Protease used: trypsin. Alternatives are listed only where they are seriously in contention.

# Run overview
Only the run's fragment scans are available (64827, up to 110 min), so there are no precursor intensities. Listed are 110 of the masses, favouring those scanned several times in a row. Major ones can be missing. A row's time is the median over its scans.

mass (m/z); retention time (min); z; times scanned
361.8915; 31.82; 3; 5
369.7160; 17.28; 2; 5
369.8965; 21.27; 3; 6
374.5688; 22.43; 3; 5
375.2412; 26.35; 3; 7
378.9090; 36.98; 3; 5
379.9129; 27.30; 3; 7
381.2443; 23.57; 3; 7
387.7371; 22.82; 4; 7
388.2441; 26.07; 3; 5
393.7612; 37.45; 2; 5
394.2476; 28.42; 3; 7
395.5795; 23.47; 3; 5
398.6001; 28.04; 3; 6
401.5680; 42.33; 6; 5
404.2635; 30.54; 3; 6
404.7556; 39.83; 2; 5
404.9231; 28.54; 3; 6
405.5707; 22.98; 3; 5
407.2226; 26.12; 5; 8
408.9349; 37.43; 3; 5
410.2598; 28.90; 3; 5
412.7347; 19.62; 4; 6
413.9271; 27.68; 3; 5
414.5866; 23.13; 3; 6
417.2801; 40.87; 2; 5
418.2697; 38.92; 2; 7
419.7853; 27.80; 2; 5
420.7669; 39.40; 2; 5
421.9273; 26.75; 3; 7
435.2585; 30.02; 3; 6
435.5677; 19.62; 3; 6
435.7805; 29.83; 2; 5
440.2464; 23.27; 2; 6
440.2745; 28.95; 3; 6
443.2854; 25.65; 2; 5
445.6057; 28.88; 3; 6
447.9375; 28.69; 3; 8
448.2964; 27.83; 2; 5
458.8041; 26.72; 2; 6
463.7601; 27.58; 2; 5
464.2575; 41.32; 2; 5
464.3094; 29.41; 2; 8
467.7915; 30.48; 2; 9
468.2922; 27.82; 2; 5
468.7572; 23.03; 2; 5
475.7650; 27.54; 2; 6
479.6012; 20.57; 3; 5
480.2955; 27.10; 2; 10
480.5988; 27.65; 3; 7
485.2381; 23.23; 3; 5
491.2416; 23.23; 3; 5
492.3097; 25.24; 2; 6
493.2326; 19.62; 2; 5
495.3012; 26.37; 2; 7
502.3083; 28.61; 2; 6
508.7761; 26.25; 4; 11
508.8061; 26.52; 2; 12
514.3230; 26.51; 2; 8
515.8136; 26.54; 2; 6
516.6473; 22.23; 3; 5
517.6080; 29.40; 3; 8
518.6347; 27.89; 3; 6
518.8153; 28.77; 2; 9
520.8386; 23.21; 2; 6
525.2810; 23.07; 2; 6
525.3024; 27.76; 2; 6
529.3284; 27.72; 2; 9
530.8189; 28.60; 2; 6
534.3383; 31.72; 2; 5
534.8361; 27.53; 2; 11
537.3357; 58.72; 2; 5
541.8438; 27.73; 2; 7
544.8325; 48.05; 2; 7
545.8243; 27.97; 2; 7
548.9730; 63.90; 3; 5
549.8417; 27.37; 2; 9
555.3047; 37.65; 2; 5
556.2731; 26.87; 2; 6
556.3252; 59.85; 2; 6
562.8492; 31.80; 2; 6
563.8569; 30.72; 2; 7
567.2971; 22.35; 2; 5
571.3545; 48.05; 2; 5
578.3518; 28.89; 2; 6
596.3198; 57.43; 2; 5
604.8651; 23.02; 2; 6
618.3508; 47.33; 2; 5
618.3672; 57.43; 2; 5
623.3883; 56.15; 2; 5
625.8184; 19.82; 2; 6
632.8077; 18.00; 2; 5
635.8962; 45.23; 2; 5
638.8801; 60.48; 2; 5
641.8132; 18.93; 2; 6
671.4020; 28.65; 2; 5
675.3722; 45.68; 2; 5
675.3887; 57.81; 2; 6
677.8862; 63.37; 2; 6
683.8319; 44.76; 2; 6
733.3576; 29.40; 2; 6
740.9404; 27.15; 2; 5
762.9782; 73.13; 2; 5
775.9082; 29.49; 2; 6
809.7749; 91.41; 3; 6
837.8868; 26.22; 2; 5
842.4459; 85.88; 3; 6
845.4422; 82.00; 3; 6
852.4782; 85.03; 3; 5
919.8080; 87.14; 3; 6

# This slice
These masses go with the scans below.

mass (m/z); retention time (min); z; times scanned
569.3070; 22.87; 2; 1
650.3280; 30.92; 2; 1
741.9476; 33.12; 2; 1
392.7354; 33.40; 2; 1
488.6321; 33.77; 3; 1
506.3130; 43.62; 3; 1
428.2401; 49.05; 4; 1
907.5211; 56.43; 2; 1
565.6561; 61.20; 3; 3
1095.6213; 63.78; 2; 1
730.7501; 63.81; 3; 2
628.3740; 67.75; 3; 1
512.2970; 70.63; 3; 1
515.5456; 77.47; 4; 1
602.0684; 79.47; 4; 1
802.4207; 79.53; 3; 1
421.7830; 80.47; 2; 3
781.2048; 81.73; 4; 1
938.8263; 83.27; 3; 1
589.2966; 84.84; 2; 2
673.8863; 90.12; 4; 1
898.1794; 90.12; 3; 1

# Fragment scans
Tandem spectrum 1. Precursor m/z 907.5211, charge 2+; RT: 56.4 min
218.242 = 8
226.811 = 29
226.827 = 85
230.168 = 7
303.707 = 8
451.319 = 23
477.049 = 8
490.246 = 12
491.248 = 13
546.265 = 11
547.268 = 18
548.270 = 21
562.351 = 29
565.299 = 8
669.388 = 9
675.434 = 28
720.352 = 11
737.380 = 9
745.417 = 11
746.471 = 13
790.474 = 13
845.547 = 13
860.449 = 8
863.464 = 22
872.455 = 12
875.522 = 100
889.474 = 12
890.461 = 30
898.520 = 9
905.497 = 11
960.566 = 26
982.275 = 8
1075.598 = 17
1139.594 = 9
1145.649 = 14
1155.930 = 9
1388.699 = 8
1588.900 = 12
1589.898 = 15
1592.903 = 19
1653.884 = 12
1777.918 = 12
Labelled peaks:
451.32 y(1)
669.39 y(3)
1139.59 y(8)
562.35 b(3)
675.43 b(4)
746.47 b(5)
845.55 b(6)
960.57 b(7)
1145.65 b(9)
790.47 y(5)-CH4SO
905.50 y(6)-CH4SO
1075.60 y(8)-CH4SO
875.52 precursor-CH4SO 2+
898.52 precursor-H2O 2+
Best candidate: (tmtpro)-GTVIAVDANAM(ox)K(tmtpro) (almost certain)

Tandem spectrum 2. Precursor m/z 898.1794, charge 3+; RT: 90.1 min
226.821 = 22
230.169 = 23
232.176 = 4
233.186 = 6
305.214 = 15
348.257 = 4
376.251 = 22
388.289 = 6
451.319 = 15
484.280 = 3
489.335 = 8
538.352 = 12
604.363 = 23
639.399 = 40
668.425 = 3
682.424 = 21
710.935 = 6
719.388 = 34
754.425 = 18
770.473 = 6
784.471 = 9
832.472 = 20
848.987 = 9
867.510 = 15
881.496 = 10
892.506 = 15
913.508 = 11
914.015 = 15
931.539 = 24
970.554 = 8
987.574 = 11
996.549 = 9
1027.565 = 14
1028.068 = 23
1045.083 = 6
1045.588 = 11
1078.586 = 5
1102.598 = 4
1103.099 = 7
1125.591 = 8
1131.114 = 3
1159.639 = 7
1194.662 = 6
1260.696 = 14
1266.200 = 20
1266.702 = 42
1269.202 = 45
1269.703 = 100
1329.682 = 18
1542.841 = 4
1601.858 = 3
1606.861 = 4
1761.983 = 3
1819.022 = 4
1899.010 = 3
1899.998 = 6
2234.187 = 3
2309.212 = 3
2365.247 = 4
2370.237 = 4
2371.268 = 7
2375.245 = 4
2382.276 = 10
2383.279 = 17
Labelled peaks:
451.32 y(1)
538.35 y(2)
639.40 y(3)
754.43 y(4)
867.51 y(5)
996.55 y(6)
1125.59 y(7)
1329.68 y(9)
1761.98 y(10)
881.50 y(10) 2+
987.57 y(12) 2+
1045.08 y(13) 2+
1102.60 y(14) 2+
376.25 b(1)
489.34 b(2)
604.36 b(3)
719.39 b(4)
832.47 b(5)
931.54 b(6)
682.42 b(7) 2+
710.94 b(8) 2+
784.47 b(9) 2+
848.99 b(10) 2+
913.51 b(11) 2+
1027.57 b(13) 2+
348.26 a(1)
892.51 precursor-NH3 3+
305.21 tag ion
914.02 b(11) 2+ 13C
1028.07 b(13) 2+ 13C
1045.59 y(13) 2+ 13C
1103.10 y(14) 2+ 13C
Best candidate: (tmtpro)-AIDDLVK(tmtpro)GFEELDTSK(tmtpro) (almost certain)

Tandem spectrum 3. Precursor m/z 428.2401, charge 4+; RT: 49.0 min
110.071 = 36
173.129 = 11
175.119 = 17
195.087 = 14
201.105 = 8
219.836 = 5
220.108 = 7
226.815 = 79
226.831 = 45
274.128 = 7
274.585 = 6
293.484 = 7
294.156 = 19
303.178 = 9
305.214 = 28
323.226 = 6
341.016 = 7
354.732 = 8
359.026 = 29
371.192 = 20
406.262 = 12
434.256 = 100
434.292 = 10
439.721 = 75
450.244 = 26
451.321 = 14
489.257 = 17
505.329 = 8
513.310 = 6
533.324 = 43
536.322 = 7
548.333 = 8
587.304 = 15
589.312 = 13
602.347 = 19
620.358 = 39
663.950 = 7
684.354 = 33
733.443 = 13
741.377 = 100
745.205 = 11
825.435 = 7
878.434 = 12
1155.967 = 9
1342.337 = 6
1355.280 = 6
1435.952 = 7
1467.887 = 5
Labelled peaks:
175.12 y(1)
303.18 y(2)
450.24 y(3)
587.30 y(4)
294.16 y(4) 2+
684.35 y(5)
741.38 y(6)
371.19 y(6) 2+
878.43 y(7)
439.72 y(7) 2+
293.48 y(7) 3+
489.26 y(8) 2+
589.31 y(10) 2+
434.26 b(1)
533.32 b(2)
620.36 b(3)
733.44 b(4)
602.35 b(3)-H2O
406.26 a(1)
505.33 a(2)
195.09 int HG
110.07 Imm-H
305.21 tag ion
Best candidate: (tmtpro)-EVSLVHGPHFQR (almost certain)

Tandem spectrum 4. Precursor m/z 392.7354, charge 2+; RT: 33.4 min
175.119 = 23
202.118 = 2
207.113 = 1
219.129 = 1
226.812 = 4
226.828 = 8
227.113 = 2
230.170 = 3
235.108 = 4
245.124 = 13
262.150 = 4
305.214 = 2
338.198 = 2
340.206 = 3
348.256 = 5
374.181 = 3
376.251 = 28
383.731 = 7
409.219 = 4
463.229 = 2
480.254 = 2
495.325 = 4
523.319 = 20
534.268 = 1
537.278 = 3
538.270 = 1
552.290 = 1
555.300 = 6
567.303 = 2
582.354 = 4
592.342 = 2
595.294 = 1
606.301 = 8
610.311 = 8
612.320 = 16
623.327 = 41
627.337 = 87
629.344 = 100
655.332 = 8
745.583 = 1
Labelled peaks: no assignments
Best candidate: none found

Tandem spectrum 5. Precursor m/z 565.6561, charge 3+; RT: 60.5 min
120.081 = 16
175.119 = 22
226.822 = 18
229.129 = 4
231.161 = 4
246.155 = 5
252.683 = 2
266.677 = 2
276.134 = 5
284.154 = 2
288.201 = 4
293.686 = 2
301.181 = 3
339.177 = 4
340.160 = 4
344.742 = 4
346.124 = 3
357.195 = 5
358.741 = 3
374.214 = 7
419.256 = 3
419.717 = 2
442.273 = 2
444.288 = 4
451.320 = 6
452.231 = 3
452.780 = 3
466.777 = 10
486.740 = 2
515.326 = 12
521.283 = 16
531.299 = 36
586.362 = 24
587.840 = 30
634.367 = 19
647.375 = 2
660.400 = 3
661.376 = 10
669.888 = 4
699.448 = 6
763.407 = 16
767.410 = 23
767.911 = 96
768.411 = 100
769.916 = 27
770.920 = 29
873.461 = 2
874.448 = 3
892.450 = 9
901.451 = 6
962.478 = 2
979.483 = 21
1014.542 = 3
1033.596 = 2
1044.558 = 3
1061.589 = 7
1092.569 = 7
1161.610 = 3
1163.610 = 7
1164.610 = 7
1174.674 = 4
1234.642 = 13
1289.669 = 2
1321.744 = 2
Labelled peaks:
175.12 y(1)
246.16 y(2)
374.21 y(3)
521.28 y(4)
634.37 y(5)
763.41 y(6)
892.45 y(7)
979.48 y(8)
1092.57 y(9)
1163.61 y(10)
1234.64 y(11)
231.16 b(1) 2+
266.68 b(2) 2+
358.74 b(4) 2+
466.78 b(6) 2+
1061.59 b(7)
531.30 b(7) 2+
1174.67 b(8)
587.84 b(8) 2+
1321.74 b(9)
661.38 b(9) 2+
229.13 y(2)-NH3
874.45 y(7)-H2O
515.33 b(2)-NH3
586.36 b(3)-NH3
293.69 b(3)-NH3 2+
699.45 b(4)-NH3
1044.56 b(7)-NH3
1033.60 a(7)
276.13 int FQ
346.12 int SEE
120.08 Imm-F
1164.61 y(10) 13C
Best candidate: (tmtpro)-RAALSEELFQAR (almost certain)

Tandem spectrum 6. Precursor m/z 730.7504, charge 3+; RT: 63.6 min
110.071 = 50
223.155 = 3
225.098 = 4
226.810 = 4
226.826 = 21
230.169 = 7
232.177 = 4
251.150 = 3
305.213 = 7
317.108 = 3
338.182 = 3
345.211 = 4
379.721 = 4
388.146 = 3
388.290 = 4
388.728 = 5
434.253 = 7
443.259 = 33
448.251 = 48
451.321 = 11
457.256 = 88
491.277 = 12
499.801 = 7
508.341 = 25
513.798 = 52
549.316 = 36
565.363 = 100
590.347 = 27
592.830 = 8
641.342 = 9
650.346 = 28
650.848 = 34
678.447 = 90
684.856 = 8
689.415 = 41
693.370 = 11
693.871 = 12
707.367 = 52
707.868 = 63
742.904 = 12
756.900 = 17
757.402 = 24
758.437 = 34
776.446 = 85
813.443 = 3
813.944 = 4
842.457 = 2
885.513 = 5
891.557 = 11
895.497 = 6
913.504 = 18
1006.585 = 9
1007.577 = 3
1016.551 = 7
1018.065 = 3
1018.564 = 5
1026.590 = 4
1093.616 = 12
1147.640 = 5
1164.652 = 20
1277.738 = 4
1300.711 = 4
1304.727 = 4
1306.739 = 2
Labelled peaks:
451.32 y(1)
508.34 y(2)
565.36 y(3)
678.45 y(4)
891.56 y(6)
1006.59 y(7)
1093.62 y(8)
1164.65 y(9)
1277.74 y(10)
491.28 b(2)
590.35 b(3)
689.42 b(4)
776.45 b(5)
913.50 b(6)
457.26 b(6) 2+
1026.59 b(7)
513.80 b(7) 2+
549.32 b(8) 2+
592.83 b(9) 2+
650.35 b(10) 2+
707.37 b(11) 2+
756.90 b(12) 2+
813.44 b(13) 2+
742.90 y(12)-NH3 2+
758.44 b(5)-H2O
895.50 b(6)-H2O
448.25 b(6)-H2O 2+
641.34 b(10)-H2O 2+
885.51 a(6)
223.16 int HI-CO
225.10 int SH
251.15 int HI
317.11 int SDN
338.18 int SHI
388.15 int ASDN
110.07 Imm-H
305.21 tag ion
650.85 b(10) 2+ 13C
707.87 b(11) 2+ 13C
757.40 b(12) 2+ 13C
813.94 b(13) 2+ 13C
Best candidate: (tmtpro)-GEVVSHIASDNVLGGK(tmtpro) (almost certain)

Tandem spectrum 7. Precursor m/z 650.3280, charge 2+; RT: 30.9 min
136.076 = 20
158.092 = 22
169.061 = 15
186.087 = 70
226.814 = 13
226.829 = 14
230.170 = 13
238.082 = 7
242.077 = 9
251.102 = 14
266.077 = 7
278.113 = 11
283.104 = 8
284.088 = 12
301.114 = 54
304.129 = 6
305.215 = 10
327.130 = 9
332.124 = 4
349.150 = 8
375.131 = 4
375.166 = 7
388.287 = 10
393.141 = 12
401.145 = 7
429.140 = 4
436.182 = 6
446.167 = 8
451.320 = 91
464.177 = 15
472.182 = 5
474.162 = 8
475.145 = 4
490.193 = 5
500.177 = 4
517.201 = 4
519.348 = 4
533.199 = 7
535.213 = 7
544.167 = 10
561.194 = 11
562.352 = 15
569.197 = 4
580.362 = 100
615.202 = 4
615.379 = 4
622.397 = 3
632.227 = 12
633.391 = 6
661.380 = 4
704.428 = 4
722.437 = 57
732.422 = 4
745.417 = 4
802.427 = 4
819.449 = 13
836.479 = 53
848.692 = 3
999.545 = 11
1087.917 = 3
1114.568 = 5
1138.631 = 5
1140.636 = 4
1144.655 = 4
Labelled peaks:
451.32 y(1)
580.36 y(2)
722.44 y(4)
836.48 y(5)
999.55 y(6)
1114.57 y(7)
186.09 b(2)
301.11 b(3)
464.18 b(4)
562.35 y(2)-H2O
633.39 y(3)-H2O
704.43 y(4)-H2O
819.45 y(5)-NH3
169.06 b(2)-NH3
283.10 b(3)-H2O
284.09 b(3)-NH3
446.17 b(4)-H2O
561.19 b(5)-NH3
632.23 b(6)-NH3
158.09 a(2)
436.18 a(4)
278.11 int YN
349.15 int YNA
393.14 int DYN
136.08 Imm-Y
305.22 tag ion
Best candidate: NADYNAAEK(tmtpro) (almost certain)

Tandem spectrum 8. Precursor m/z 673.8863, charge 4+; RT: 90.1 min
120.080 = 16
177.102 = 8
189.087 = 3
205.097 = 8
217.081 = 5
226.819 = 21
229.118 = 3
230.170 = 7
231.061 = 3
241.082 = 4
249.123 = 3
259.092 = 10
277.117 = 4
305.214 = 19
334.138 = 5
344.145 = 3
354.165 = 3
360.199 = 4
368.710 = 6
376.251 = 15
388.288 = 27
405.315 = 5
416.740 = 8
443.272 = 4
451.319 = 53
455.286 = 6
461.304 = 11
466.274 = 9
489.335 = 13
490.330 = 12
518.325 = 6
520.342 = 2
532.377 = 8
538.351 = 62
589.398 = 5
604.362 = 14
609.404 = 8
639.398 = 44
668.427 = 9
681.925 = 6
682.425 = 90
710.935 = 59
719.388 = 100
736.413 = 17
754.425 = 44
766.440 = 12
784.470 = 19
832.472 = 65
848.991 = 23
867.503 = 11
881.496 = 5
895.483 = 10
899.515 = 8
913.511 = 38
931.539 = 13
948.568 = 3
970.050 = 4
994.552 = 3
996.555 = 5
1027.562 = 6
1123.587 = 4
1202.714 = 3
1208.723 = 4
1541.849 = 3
Same neutral mass as scan 2, in a different charge state and at about the same time. Recurring here: that scan's b(13) 2+, y(1), y(2), y(3), y(4), y(5), y(6) and y(10) 2+.
Labelled peaks:
451.32 y(1)
538.35 y(2)
639.40 y(3)
754.43 y(4)
867.50 y(5)
996.56 y(6)
881.50 y(10) 2+
376.25 b(1)
489.34 b(2)
604.36 b(3)
719.39 b(4)
832.47 b(5)
931.54 b(6)
682.43 b(7) 2+
710.94 b(8) 2+
784.47 b(9) 2+
848.99 b(10) 2+
913.51 b(11) 2+
970.05 b(12) 2+
1027.56 b(13) 2+
520.34 y(2)-H2O
736.41 y(4)-H2O
368.71 y(4)-H2O 2+
177.10 int GF-CO
189.09 int TS
205.10 int GF
217.08 int DT
229.12 int ID
231.06 int DD
241.08 int EE-H2O
249.12 int FE-CO
259.09 int EE
277.12 int FE
334.14 int GFE
344.15 int IDD
490.33 int K(tmtpro)G
532.38 int VK(tmtpro)
589.40 int VK(tmtpro)G
766.44 int K(tmtpro)GFE
120.08 Imm-F
305.21 tag ion
Best candidate: (tmtpro)-AIDDLVK(tmtpro)GFEELDTSK(tmtpro) (almost certain)

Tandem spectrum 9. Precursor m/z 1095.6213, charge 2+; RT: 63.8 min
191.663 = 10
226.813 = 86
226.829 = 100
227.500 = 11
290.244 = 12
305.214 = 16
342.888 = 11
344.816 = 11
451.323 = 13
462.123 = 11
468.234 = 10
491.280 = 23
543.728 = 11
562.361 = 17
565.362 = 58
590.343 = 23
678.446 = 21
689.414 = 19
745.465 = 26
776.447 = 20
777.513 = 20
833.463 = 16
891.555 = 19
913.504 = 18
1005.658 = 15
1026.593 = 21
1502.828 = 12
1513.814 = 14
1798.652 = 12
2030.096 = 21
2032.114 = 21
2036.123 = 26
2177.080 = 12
Same neutral mass as scan 6, at another charge and at about the same time. Shared peaks include scan 6's b(4), b(5), b(6), b(7), y(1), y(3), y(4) and y(6).
Labelled peaks:
451.32 y(1)
565.36 y(3)
678.45 y(4)
777.51 y(5)
891.56 y(6)
491.28 b(2)
590.34 b(3)
689.41 b(4)
776.45 b(5)
913.50 b(6)
1026.59 b(7)
305.21 tag ion
Best candidate: (tmtpro)-GEVVSHIASDNVLGGK(tmtpro) (almost certain)

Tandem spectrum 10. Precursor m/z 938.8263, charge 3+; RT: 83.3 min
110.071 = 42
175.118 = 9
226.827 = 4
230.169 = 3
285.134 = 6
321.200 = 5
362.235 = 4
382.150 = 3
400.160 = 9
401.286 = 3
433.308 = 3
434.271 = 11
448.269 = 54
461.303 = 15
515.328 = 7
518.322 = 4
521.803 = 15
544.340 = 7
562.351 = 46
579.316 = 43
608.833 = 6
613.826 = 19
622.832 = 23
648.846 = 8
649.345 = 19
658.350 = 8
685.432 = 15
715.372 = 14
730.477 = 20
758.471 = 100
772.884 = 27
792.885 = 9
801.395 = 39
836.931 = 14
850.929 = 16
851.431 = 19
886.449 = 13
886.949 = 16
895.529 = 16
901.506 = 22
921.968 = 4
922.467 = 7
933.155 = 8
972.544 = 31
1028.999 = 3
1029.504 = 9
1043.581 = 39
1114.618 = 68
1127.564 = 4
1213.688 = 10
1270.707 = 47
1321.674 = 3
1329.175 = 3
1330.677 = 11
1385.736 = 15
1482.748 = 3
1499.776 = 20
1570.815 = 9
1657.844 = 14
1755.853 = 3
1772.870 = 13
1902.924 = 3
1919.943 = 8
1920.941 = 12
Labelled peaks:
175.12 y(1)
401.29 y(3)
515.33 y(4)
685.43 y(6)
901.51 y(8)
972.54 y(9)
1043.58 y(10)
1114.62 y(11)
1213.69 y(12)
1270.71 y(13)
1385.74 y(14)
1499.78 y(15)
1570.82 y(16)
1657.84 y(17)
1772.87 y(18)
1919.94 y(19)
1029.00 y(20) 2+
362.24 b(1)
461.30 b(2)
562.35 b(3)
758.47 b(5)
895.53 b(6)
448.27 b(6) 2+
521.80 b(7) 2+
579.32 b(8) 2+
622.83 b(9) 2+
658.35 b(10) 2+
715.37 b(11) 2+
772.88 b(12) 2+
801.40 b(13) 2+
850.93 b(14) 2+
886.45 b(15) 2+
921.97 b(16) 2+
1482.75 y(15)-NH3
1755.85 y(18)-NH3
1902.92 y(19)-NH3
544.34 b(3)-H2O
613.83 b(9)-H2O 2+
649.35 b(10)-H2O 2+
792.89 b(13)-NH3 2+
433.31 a(2)
730.48 a(5)
933.16 precursor-NH3 3+
285.13 int HF
400.16 int HFD
110.07 Imm-H
851.43 b(14) 2+ 13C
886.95 b(15) 2+ 13C
922.47 b(16) 2+ 13C
1920.94 y(19) 13C
Best candidate: (tmtpro)-GVTPVHFDSANDGVAAASEAVNLLR (almost certain)

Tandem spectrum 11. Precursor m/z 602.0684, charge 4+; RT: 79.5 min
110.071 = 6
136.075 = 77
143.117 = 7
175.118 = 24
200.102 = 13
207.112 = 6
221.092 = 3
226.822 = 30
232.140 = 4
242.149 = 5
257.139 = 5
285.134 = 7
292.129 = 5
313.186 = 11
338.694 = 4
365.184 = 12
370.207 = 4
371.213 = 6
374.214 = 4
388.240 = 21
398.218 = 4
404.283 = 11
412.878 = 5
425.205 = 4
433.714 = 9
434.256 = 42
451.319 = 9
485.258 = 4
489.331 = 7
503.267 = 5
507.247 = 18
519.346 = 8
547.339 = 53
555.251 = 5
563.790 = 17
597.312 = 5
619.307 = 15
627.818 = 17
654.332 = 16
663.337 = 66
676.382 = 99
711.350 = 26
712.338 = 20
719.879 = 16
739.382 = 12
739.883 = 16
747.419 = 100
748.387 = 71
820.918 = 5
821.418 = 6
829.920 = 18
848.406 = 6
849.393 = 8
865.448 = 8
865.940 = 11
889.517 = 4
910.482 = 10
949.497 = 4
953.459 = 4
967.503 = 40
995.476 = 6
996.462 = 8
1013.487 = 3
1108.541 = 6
Labelled peaks:
175.12 y(1)
388.24 y(3)
503.27 y(4)
365.18 y(6) 2+
433.71 y(7) 2+
1013.49 y(8)
507.25 y(8) 2+
563.79 y(9) 2+
627.82 y(10) 2+
663.34 y(11) 2+
719.88 y(12) 2+
748.39 y(13) 2+
829.92 y(14) 2+
434.26 b(1)
547.34 b(2)
676.38 b(3)
747.42 b(4)
910.48 b(5)
967.50 b(6)
371.21 y(3)-NH3
485.26 y(4)-H2O
711.35 y(6)-H2O
712.34 y(6)-NH3
848.41 y(7)-H2O
849.39 y(7)-NH3
995.48 y(8)-H2O
996.46 y(8)-NH3
619.31 y(10)-NH3 2+
654.33 y(11)-H2O 2+
739.38 y(13)-H2O 2+
739.88 y(13)-NH3 2+
820.92 y(14)-H2O 2+
949.50 b(6)-H2O
519.35 a(2)
200.10 int AQ
221.09 int YG
242.15 int QI
257.14 int FH-CO
285.13 int FH
292.13 int AYG
313.19 int IAQ
370.21 int GIAQ
398.22 int IFH
555.25 int PEDGR
110.07 Imm-H
136.08 Imm-Y
821.42 y(14)-H2O 2+ 13C
Best candidate: (tmtpro)-ELEAYGIAQIFHPEDGRR (almost certain)

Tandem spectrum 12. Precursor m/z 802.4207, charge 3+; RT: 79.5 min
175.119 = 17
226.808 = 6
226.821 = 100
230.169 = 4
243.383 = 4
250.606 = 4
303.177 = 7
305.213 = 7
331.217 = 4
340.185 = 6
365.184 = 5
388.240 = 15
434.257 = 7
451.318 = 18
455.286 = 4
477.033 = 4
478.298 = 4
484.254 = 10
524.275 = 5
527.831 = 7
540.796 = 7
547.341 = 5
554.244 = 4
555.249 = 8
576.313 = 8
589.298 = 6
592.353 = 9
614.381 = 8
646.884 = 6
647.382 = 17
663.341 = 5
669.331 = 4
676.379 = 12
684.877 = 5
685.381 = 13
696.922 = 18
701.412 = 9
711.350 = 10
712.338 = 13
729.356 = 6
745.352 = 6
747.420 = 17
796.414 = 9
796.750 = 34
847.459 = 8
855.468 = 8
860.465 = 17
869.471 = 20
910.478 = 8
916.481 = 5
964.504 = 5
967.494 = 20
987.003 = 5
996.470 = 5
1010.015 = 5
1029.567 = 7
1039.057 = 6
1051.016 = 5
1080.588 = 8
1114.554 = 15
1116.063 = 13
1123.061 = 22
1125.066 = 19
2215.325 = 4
Same neutral mass as scan 11, in a different charge state and at about the same time. Shared peaks include that scan's b(3), b(4), b(5), b(6), y(1), y(3), y(6) 2+ and y(11) 2+.
Labelled peaks:
175.12 y(1)
331.22 y(2)
388.24 y(3)
729.36 y(6)
365.18 y(6) 2+
663.34 y(11) 2+
434.26 b(1)
547.34 b(2)
676.38 b(3)
747.42 b(4)
910.48 b(5)
967.49 b(6)
1080.59 b(7)
1116.06 b(17) 2+
711.35 y(6)-H2O
712.34 y(6)-NH3
996.47 y(8)-NH3
796.41 precursor-H2O 3+
796.75 precursor-NH3 3+
555.25 int PEDGR
305.21 tag ion
Best candidate: (tmtpro)-ELEAYGIAQIFHPEDGRR (almost certain)

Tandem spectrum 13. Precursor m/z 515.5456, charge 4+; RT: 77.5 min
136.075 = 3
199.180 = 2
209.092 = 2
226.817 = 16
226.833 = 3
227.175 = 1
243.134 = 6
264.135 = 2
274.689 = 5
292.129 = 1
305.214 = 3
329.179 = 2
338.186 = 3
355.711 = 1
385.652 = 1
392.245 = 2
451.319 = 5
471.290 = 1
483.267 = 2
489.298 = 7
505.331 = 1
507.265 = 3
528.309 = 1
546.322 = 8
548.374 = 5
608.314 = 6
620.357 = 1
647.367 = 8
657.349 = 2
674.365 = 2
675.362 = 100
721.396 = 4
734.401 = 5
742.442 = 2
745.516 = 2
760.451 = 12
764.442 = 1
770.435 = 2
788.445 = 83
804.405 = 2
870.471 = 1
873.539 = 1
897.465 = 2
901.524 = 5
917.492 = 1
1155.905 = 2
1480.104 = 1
Labelled peaks:
451.32 y(1)
548.37 y(2)
274.69 y(2) 2+
764.44 y(4)
392.25 b(1)
505.33 b(2)
620.36 b(3)
734.40 b(4)
897.47 b(5)
136.08 Imm-Y
305.21 tag ion
Best candidate: (tmtpro)-SLDNYISVVDTPK(tmtpro) (highly likely)

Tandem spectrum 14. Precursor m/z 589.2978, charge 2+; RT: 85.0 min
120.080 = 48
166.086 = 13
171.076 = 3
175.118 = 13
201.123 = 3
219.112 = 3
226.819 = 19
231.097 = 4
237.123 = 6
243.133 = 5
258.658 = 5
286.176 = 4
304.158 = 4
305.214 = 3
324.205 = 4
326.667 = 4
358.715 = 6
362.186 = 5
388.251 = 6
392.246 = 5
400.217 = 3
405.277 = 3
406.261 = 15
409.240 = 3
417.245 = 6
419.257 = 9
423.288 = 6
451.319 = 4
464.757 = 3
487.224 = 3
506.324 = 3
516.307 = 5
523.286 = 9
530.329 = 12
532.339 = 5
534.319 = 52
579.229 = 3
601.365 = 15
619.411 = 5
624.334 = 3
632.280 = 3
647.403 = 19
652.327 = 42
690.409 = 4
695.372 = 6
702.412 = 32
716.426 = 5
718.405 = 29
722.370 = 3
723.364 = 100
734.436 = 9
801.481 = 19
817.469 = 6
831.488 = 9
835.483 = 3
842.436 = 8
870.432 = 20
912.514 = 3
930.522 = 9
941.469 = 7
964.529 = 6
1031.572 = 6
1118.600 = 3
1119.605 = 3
Labelled peaks:
166.09 y(1)
237.12 y(2)
392.25 b(1)
523.29 b(2)
652.33 b(3)
723.36 b(4)
870.43 b(5)
941.47 b(6)
219.11 y(2)-H2O
624.33 a(3)
695.37 a(4)
842.44 a(5)
120.08 Imm-F
305.21 tag ion
Best candidate: (tmtpro)-SMEAFAAF (almost certain)

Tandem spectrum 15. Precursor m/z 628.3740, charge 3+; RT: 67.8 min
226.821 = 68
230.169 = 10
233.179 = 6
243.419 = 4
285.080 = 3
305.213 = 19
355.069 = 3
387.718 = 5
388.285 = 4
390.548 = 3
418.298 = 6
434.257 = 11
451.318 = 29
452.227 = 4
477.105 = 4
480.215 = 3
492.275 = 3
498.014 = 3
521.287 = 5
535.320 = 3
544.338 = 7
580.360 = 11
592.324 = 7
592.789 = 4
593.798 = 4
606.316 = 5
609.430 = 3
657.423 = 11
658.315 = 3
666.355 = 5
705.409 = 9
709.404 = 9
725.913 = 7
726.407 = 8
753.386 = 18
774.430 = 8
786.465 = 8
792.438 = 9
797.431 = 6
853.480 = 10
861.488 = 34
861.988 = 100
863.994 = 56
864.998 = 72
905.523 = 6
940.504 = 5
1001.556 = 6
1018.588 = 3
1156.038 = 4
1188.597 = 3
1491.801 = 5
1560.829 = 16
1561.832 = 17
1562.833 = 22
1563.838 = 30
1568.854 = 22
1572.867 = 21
Labelled peaks:
451.32 y(1)
580.36 y(2)
709.40 y(3)
434.26 b(1)
521.29 b(2)
592.32 b(3)
705.41 b(4)
792.44 b(5)
905.52 b(6)
774.43 b(5)-H2O
305.21 tag ion
Best candidate: (tmtpro)-ESALSILREEK(tmtpro) (highly likely)

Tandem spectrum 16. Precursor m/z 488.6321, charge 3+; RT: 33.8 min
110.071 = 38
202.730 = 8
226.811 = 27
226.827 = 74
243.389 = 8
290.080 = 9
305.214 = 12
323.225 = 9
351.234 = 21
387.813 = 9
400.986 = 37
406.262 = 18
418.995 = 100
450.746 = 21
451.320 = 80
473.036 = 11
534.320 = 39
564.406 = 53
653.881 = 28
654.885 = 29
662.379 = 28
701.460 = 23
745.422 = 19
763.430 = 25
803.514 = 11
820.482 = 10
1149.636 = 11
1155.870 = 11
Labelled peaks:
451.32 y(1)
564.41 y(2)
701.46 y(3)
351.23 y(3) 2+
406.26 b(1)
534.32 b(2)
662.38 b(3)
763.43 b(4)
450.75 b(5) 2+
745.42 b(4)-H2O
110.07 Imm-H
305.21 tag ion
Best candidate: (tmtpro)-TQQTHIK(tmtpro) (almost certain)

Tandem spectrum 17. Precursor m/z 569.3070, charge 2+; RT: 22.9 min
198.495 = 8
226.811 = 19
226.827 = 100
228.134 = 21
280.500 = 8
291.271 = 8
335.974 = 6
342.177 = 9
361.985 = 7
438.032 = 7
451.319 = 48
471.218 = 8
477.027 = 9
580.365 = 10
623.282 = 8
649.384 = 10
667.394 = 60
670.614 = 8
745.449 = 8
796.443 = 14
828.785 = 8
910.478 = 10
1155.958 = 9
Labelled peaks:
451.32 y(1)
580.37 y(2)
667.39 y(3)
796.44 y(4)
910.48 y(5)
228.13 b(2)
342.18 b(3)
471.22 b(4)
649.38 y(3)-H2O
Best candidate: INNESEK(tmtpro) (almost certain)

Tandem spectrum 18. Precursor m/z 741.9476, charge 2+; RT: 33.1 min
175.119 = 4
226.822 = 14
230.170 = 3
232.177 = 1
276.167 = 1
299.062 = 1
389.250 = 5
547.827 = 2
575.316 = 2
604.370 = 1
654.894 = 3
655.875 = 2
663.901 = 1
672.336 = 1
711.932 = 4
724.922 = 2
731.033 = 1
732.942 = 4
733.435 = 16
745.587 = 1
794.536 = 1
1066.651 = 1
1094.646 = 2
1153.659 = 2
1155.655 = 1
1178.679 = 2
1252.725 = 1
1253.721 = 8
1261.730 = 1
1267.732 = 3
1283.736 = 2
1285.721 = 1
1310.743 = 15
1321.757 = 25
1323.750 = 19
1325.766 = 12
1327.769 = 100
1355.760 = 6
Labelled peaks:
175.12 y(1)
276.17 y(2)
389.25 y(3)
575.32 y(5)
794.54 b(2)
1094.65 b(5)
547.83 b(5) 2+
604.37 b(6) 2+
654.89 b(7) 2+
672.34 y(6)-NH3
1066.65 a(5)
732.94 precursor-H2O 2+
733.44 precursor-NH3 2+
Best candidate: (tmtpro)-GK(tmtpro)NGELTR (almost certain)

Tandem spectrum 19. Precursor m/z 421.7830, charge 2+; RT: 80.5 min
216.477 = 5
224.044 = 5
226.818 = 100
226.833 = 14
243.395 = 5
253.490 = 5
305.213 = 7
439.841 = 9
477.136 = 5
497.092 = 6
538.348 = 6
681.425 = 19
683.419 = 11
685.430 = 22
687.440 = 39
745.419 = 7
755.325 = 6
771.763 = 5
Labelled peaks: no assignments
Best candidate: no peptide assigned

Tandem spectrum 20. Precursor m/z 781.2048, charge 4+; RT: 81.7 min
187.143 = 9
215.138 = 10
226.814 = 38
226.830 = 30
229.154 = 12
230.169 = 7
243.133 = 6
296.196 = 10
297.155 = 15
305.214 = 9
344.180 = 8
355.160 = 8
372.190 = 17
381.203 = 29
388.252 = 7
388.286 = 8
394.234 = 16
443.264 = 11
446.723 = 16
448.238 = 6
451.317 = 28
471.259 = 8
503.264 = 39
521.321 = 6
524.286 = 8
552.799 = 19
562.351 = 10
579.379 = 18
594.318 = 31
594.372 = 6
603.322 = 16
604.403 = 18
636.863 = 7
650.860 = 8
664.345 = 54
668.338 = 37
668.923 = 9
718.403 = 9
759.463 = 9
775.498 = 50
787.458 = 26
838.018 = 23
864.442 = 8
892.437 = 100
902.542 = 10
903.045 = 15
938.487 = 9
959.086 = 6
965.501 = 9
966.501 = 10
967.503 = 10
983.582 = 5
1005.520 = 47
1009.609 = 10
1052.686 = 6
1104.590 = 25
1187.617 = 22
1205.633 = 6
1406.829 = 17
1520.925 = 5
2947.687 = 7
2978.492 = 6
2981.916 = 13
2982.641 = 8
Labelled peaks:
451.32 y(1)
579.38 y(2)
775.50 y(4)
388.25 y(4) 2+
604.40 y(5) 2+
668.92 y(6) 2+
521.32 y(8) 3+
838.02 y(9) 2+
902.54 y(10) 2+
959.09 y(11) 2+
1009.61 y(12) 2+
664.35 b(3)
892.44 b(5)
1005.52 b(6)
1104.59 b(7)
1205.63 b(8)
562.35 y(2)-NH3
1187.62 b(8)-H2O
864.44 a(5)
187.14 int TI-CO
215.14 int TI
243.13 int IE
344.18 int TIE
355.16 int PQE
787.46 int PQEK(tmtpro)
983.58 int PQEK(tmtpro)PV
305.21 tag ion
903.05 y(10) 2+ 13C
Best candidate: (tmtpro)-TEEPMLVTIELPQEK(tmtpro)PVQK(tmtpro) (almost certain)

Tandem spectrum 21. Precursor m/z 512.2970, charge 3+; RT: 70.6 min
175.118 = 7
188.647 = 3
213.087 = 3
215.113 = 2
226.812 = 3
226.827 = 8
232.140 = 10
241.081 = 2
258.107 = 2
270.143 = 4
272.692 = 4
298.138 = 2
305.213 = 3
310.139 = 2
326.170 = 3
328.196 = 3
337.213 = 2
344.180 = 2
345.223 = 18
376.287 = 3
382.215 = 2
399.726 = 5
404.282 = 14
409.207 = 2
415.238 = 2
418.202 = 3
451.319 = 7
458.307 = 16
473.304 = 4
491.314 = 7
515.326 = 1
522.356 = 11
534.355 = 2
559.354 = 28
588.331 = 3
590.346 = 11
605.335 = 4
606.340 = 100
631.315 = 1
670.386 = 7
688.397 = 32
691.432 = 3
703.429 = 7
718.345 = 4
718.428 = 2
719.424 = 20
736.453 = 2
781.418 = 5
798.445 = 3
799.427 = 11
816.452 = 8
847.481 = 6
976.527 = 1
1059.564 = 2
Labelled peaks:
175.12 y(1)
232.14 y(2)
345.22 y(3)
458.31 y(4)
559.35 y(5)
688.40 y(6)
816.45 y(7)
404.28 b(1)
491.31 b(2)
606.34 b(3)
719.42 b(4)
847.48 b(5)
976.53 b(6)
215.11 y(2)-NH3
328.20 y(3)-NH3
670.39 y(6)-H2O
798.45 y(7)-H2O
799.43 y(7)-NH3
399.73 y(7)-H2O 2+
473.30 b(2)-H2O
588.33 b(3)-H2O
1059.56 b(7)-H2O
376.29 a(1)
691.43 a(4)
258.11 int QE
326.17 int ETL-H2O
344.18 int ETL
305.21 tag ion
Best candidate: (tmtpro)-VSDLQETLIGR (almost certain)
Probably mixed in: (tmtpro)-AVDLISNVAGDR (3+, m/z 511.96): y(4) 418.20, b(3) 590.35, y(6) 631.32, b(4) 703.43, y(7) 718.35

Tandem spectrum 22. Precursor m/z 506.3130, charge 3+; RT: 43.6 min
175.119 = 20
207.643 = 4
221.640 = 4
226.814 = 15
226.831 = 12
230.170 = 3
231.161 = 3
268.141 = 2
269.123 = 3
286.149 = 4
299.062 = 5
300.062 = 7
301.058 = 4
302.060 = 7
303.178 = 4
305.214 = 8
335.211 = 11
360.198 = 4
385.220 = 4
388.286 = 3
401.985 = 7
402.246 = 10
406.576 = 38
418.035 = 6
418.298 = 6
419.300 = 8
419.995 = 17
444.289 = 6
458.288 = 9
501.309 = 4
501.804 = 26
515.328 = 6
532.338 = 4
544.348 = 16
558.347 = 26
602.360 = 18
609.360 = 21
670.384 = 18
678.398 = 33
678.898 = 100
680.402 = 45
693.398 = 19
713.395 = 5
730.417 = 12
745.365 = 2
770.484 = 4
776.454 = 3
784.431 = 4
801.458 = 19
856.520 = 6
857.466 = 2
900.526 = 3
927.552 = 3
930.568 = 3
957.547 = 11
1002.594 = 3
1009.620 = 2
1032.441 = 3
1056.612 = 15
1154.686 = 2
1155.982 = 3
Labelled peaks:
175.12 y(1)
303.18 y(2)
402.25 y(3)
515.33 y(4)
602.36 y(5)
730.42 y(6)
801.46 y(7)
900.53 y(8)
957.55 y(9)
1056.61 y(10)
231.16 b(1) 2+
458.29 b(6) 2+
1002.59 b(7)
501.80 b(7) 2+
558.35 b(8) 2+
286.15 y(2)-NH3
385.22 y(3)-NH3
713.40 y(6)-NH3
784.43 y(7)-NH3
770.48 b(5)-NH3
305.21 tag ion
Best candidate: (tmtpro)-RVGVAQSIVQR (almost certain)

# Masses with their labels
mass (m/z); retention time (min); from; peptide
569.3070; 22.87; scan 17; INNESEK(tmtpro)
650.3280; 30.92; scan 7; NADYNAAEK(tmtpro)
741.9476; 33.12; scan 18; (tmtpro)-GK(tmtpro)NGELTR
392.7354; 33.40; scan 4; no label
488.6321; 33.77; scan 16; (tmtpro)-TQQTHIK(tmtpro)
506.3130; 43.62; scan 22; (tmtpro)-RVGVAQSIVQR
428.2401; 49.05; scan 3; (tmtpro)-EVSLVHGPHFQR
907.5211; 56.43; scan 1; (tmtpro)-GTVIAVDANAM(ox)K(tmtpro)
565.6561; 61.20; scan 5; (tmtpro)-RAALSEELFQAR
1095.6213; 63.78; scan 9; (tmtpro)-GEVVSHIASDNVLGGK(tmtpro)
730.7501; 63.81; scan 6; (tmtpro)-GEVVSHIASDNVLGGK(tmtpro)
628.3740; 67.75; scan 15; (tmtpro)-ESALSILREEK(tmtpro)
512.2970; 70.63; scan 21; (tmtpro)-VSDLQETLIGR
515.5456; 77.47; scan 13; (tmtpro)-SLDNYISVVDTPK(tmtpro)
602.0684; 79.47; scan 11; (tmtpro)-ELEAYGIAQIFHPEDGRR
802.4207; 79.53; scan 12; (tmtpro)-ELEAYGIAQIFHPEDGRR
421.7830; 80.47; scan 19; no label
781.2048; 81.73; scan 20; (tmtpro)-TEEPMLVTIELPQEK(tmtpro)PVQK(tmtpro)
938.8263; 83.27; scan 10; (tmtpro)-GVTPVHFDSANDGVAAASEAVNLLR
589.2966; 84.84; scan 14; (tmtpro)-SMEAFAAF
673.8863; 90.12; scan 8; (tmtpro)-AIDDLVK(tmtpro)GFEELDTSK(tmtpro)
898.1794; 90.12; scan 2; (tmtpro)-AIDDLVK(tmtpro)GFEELDTSK(tmtpro)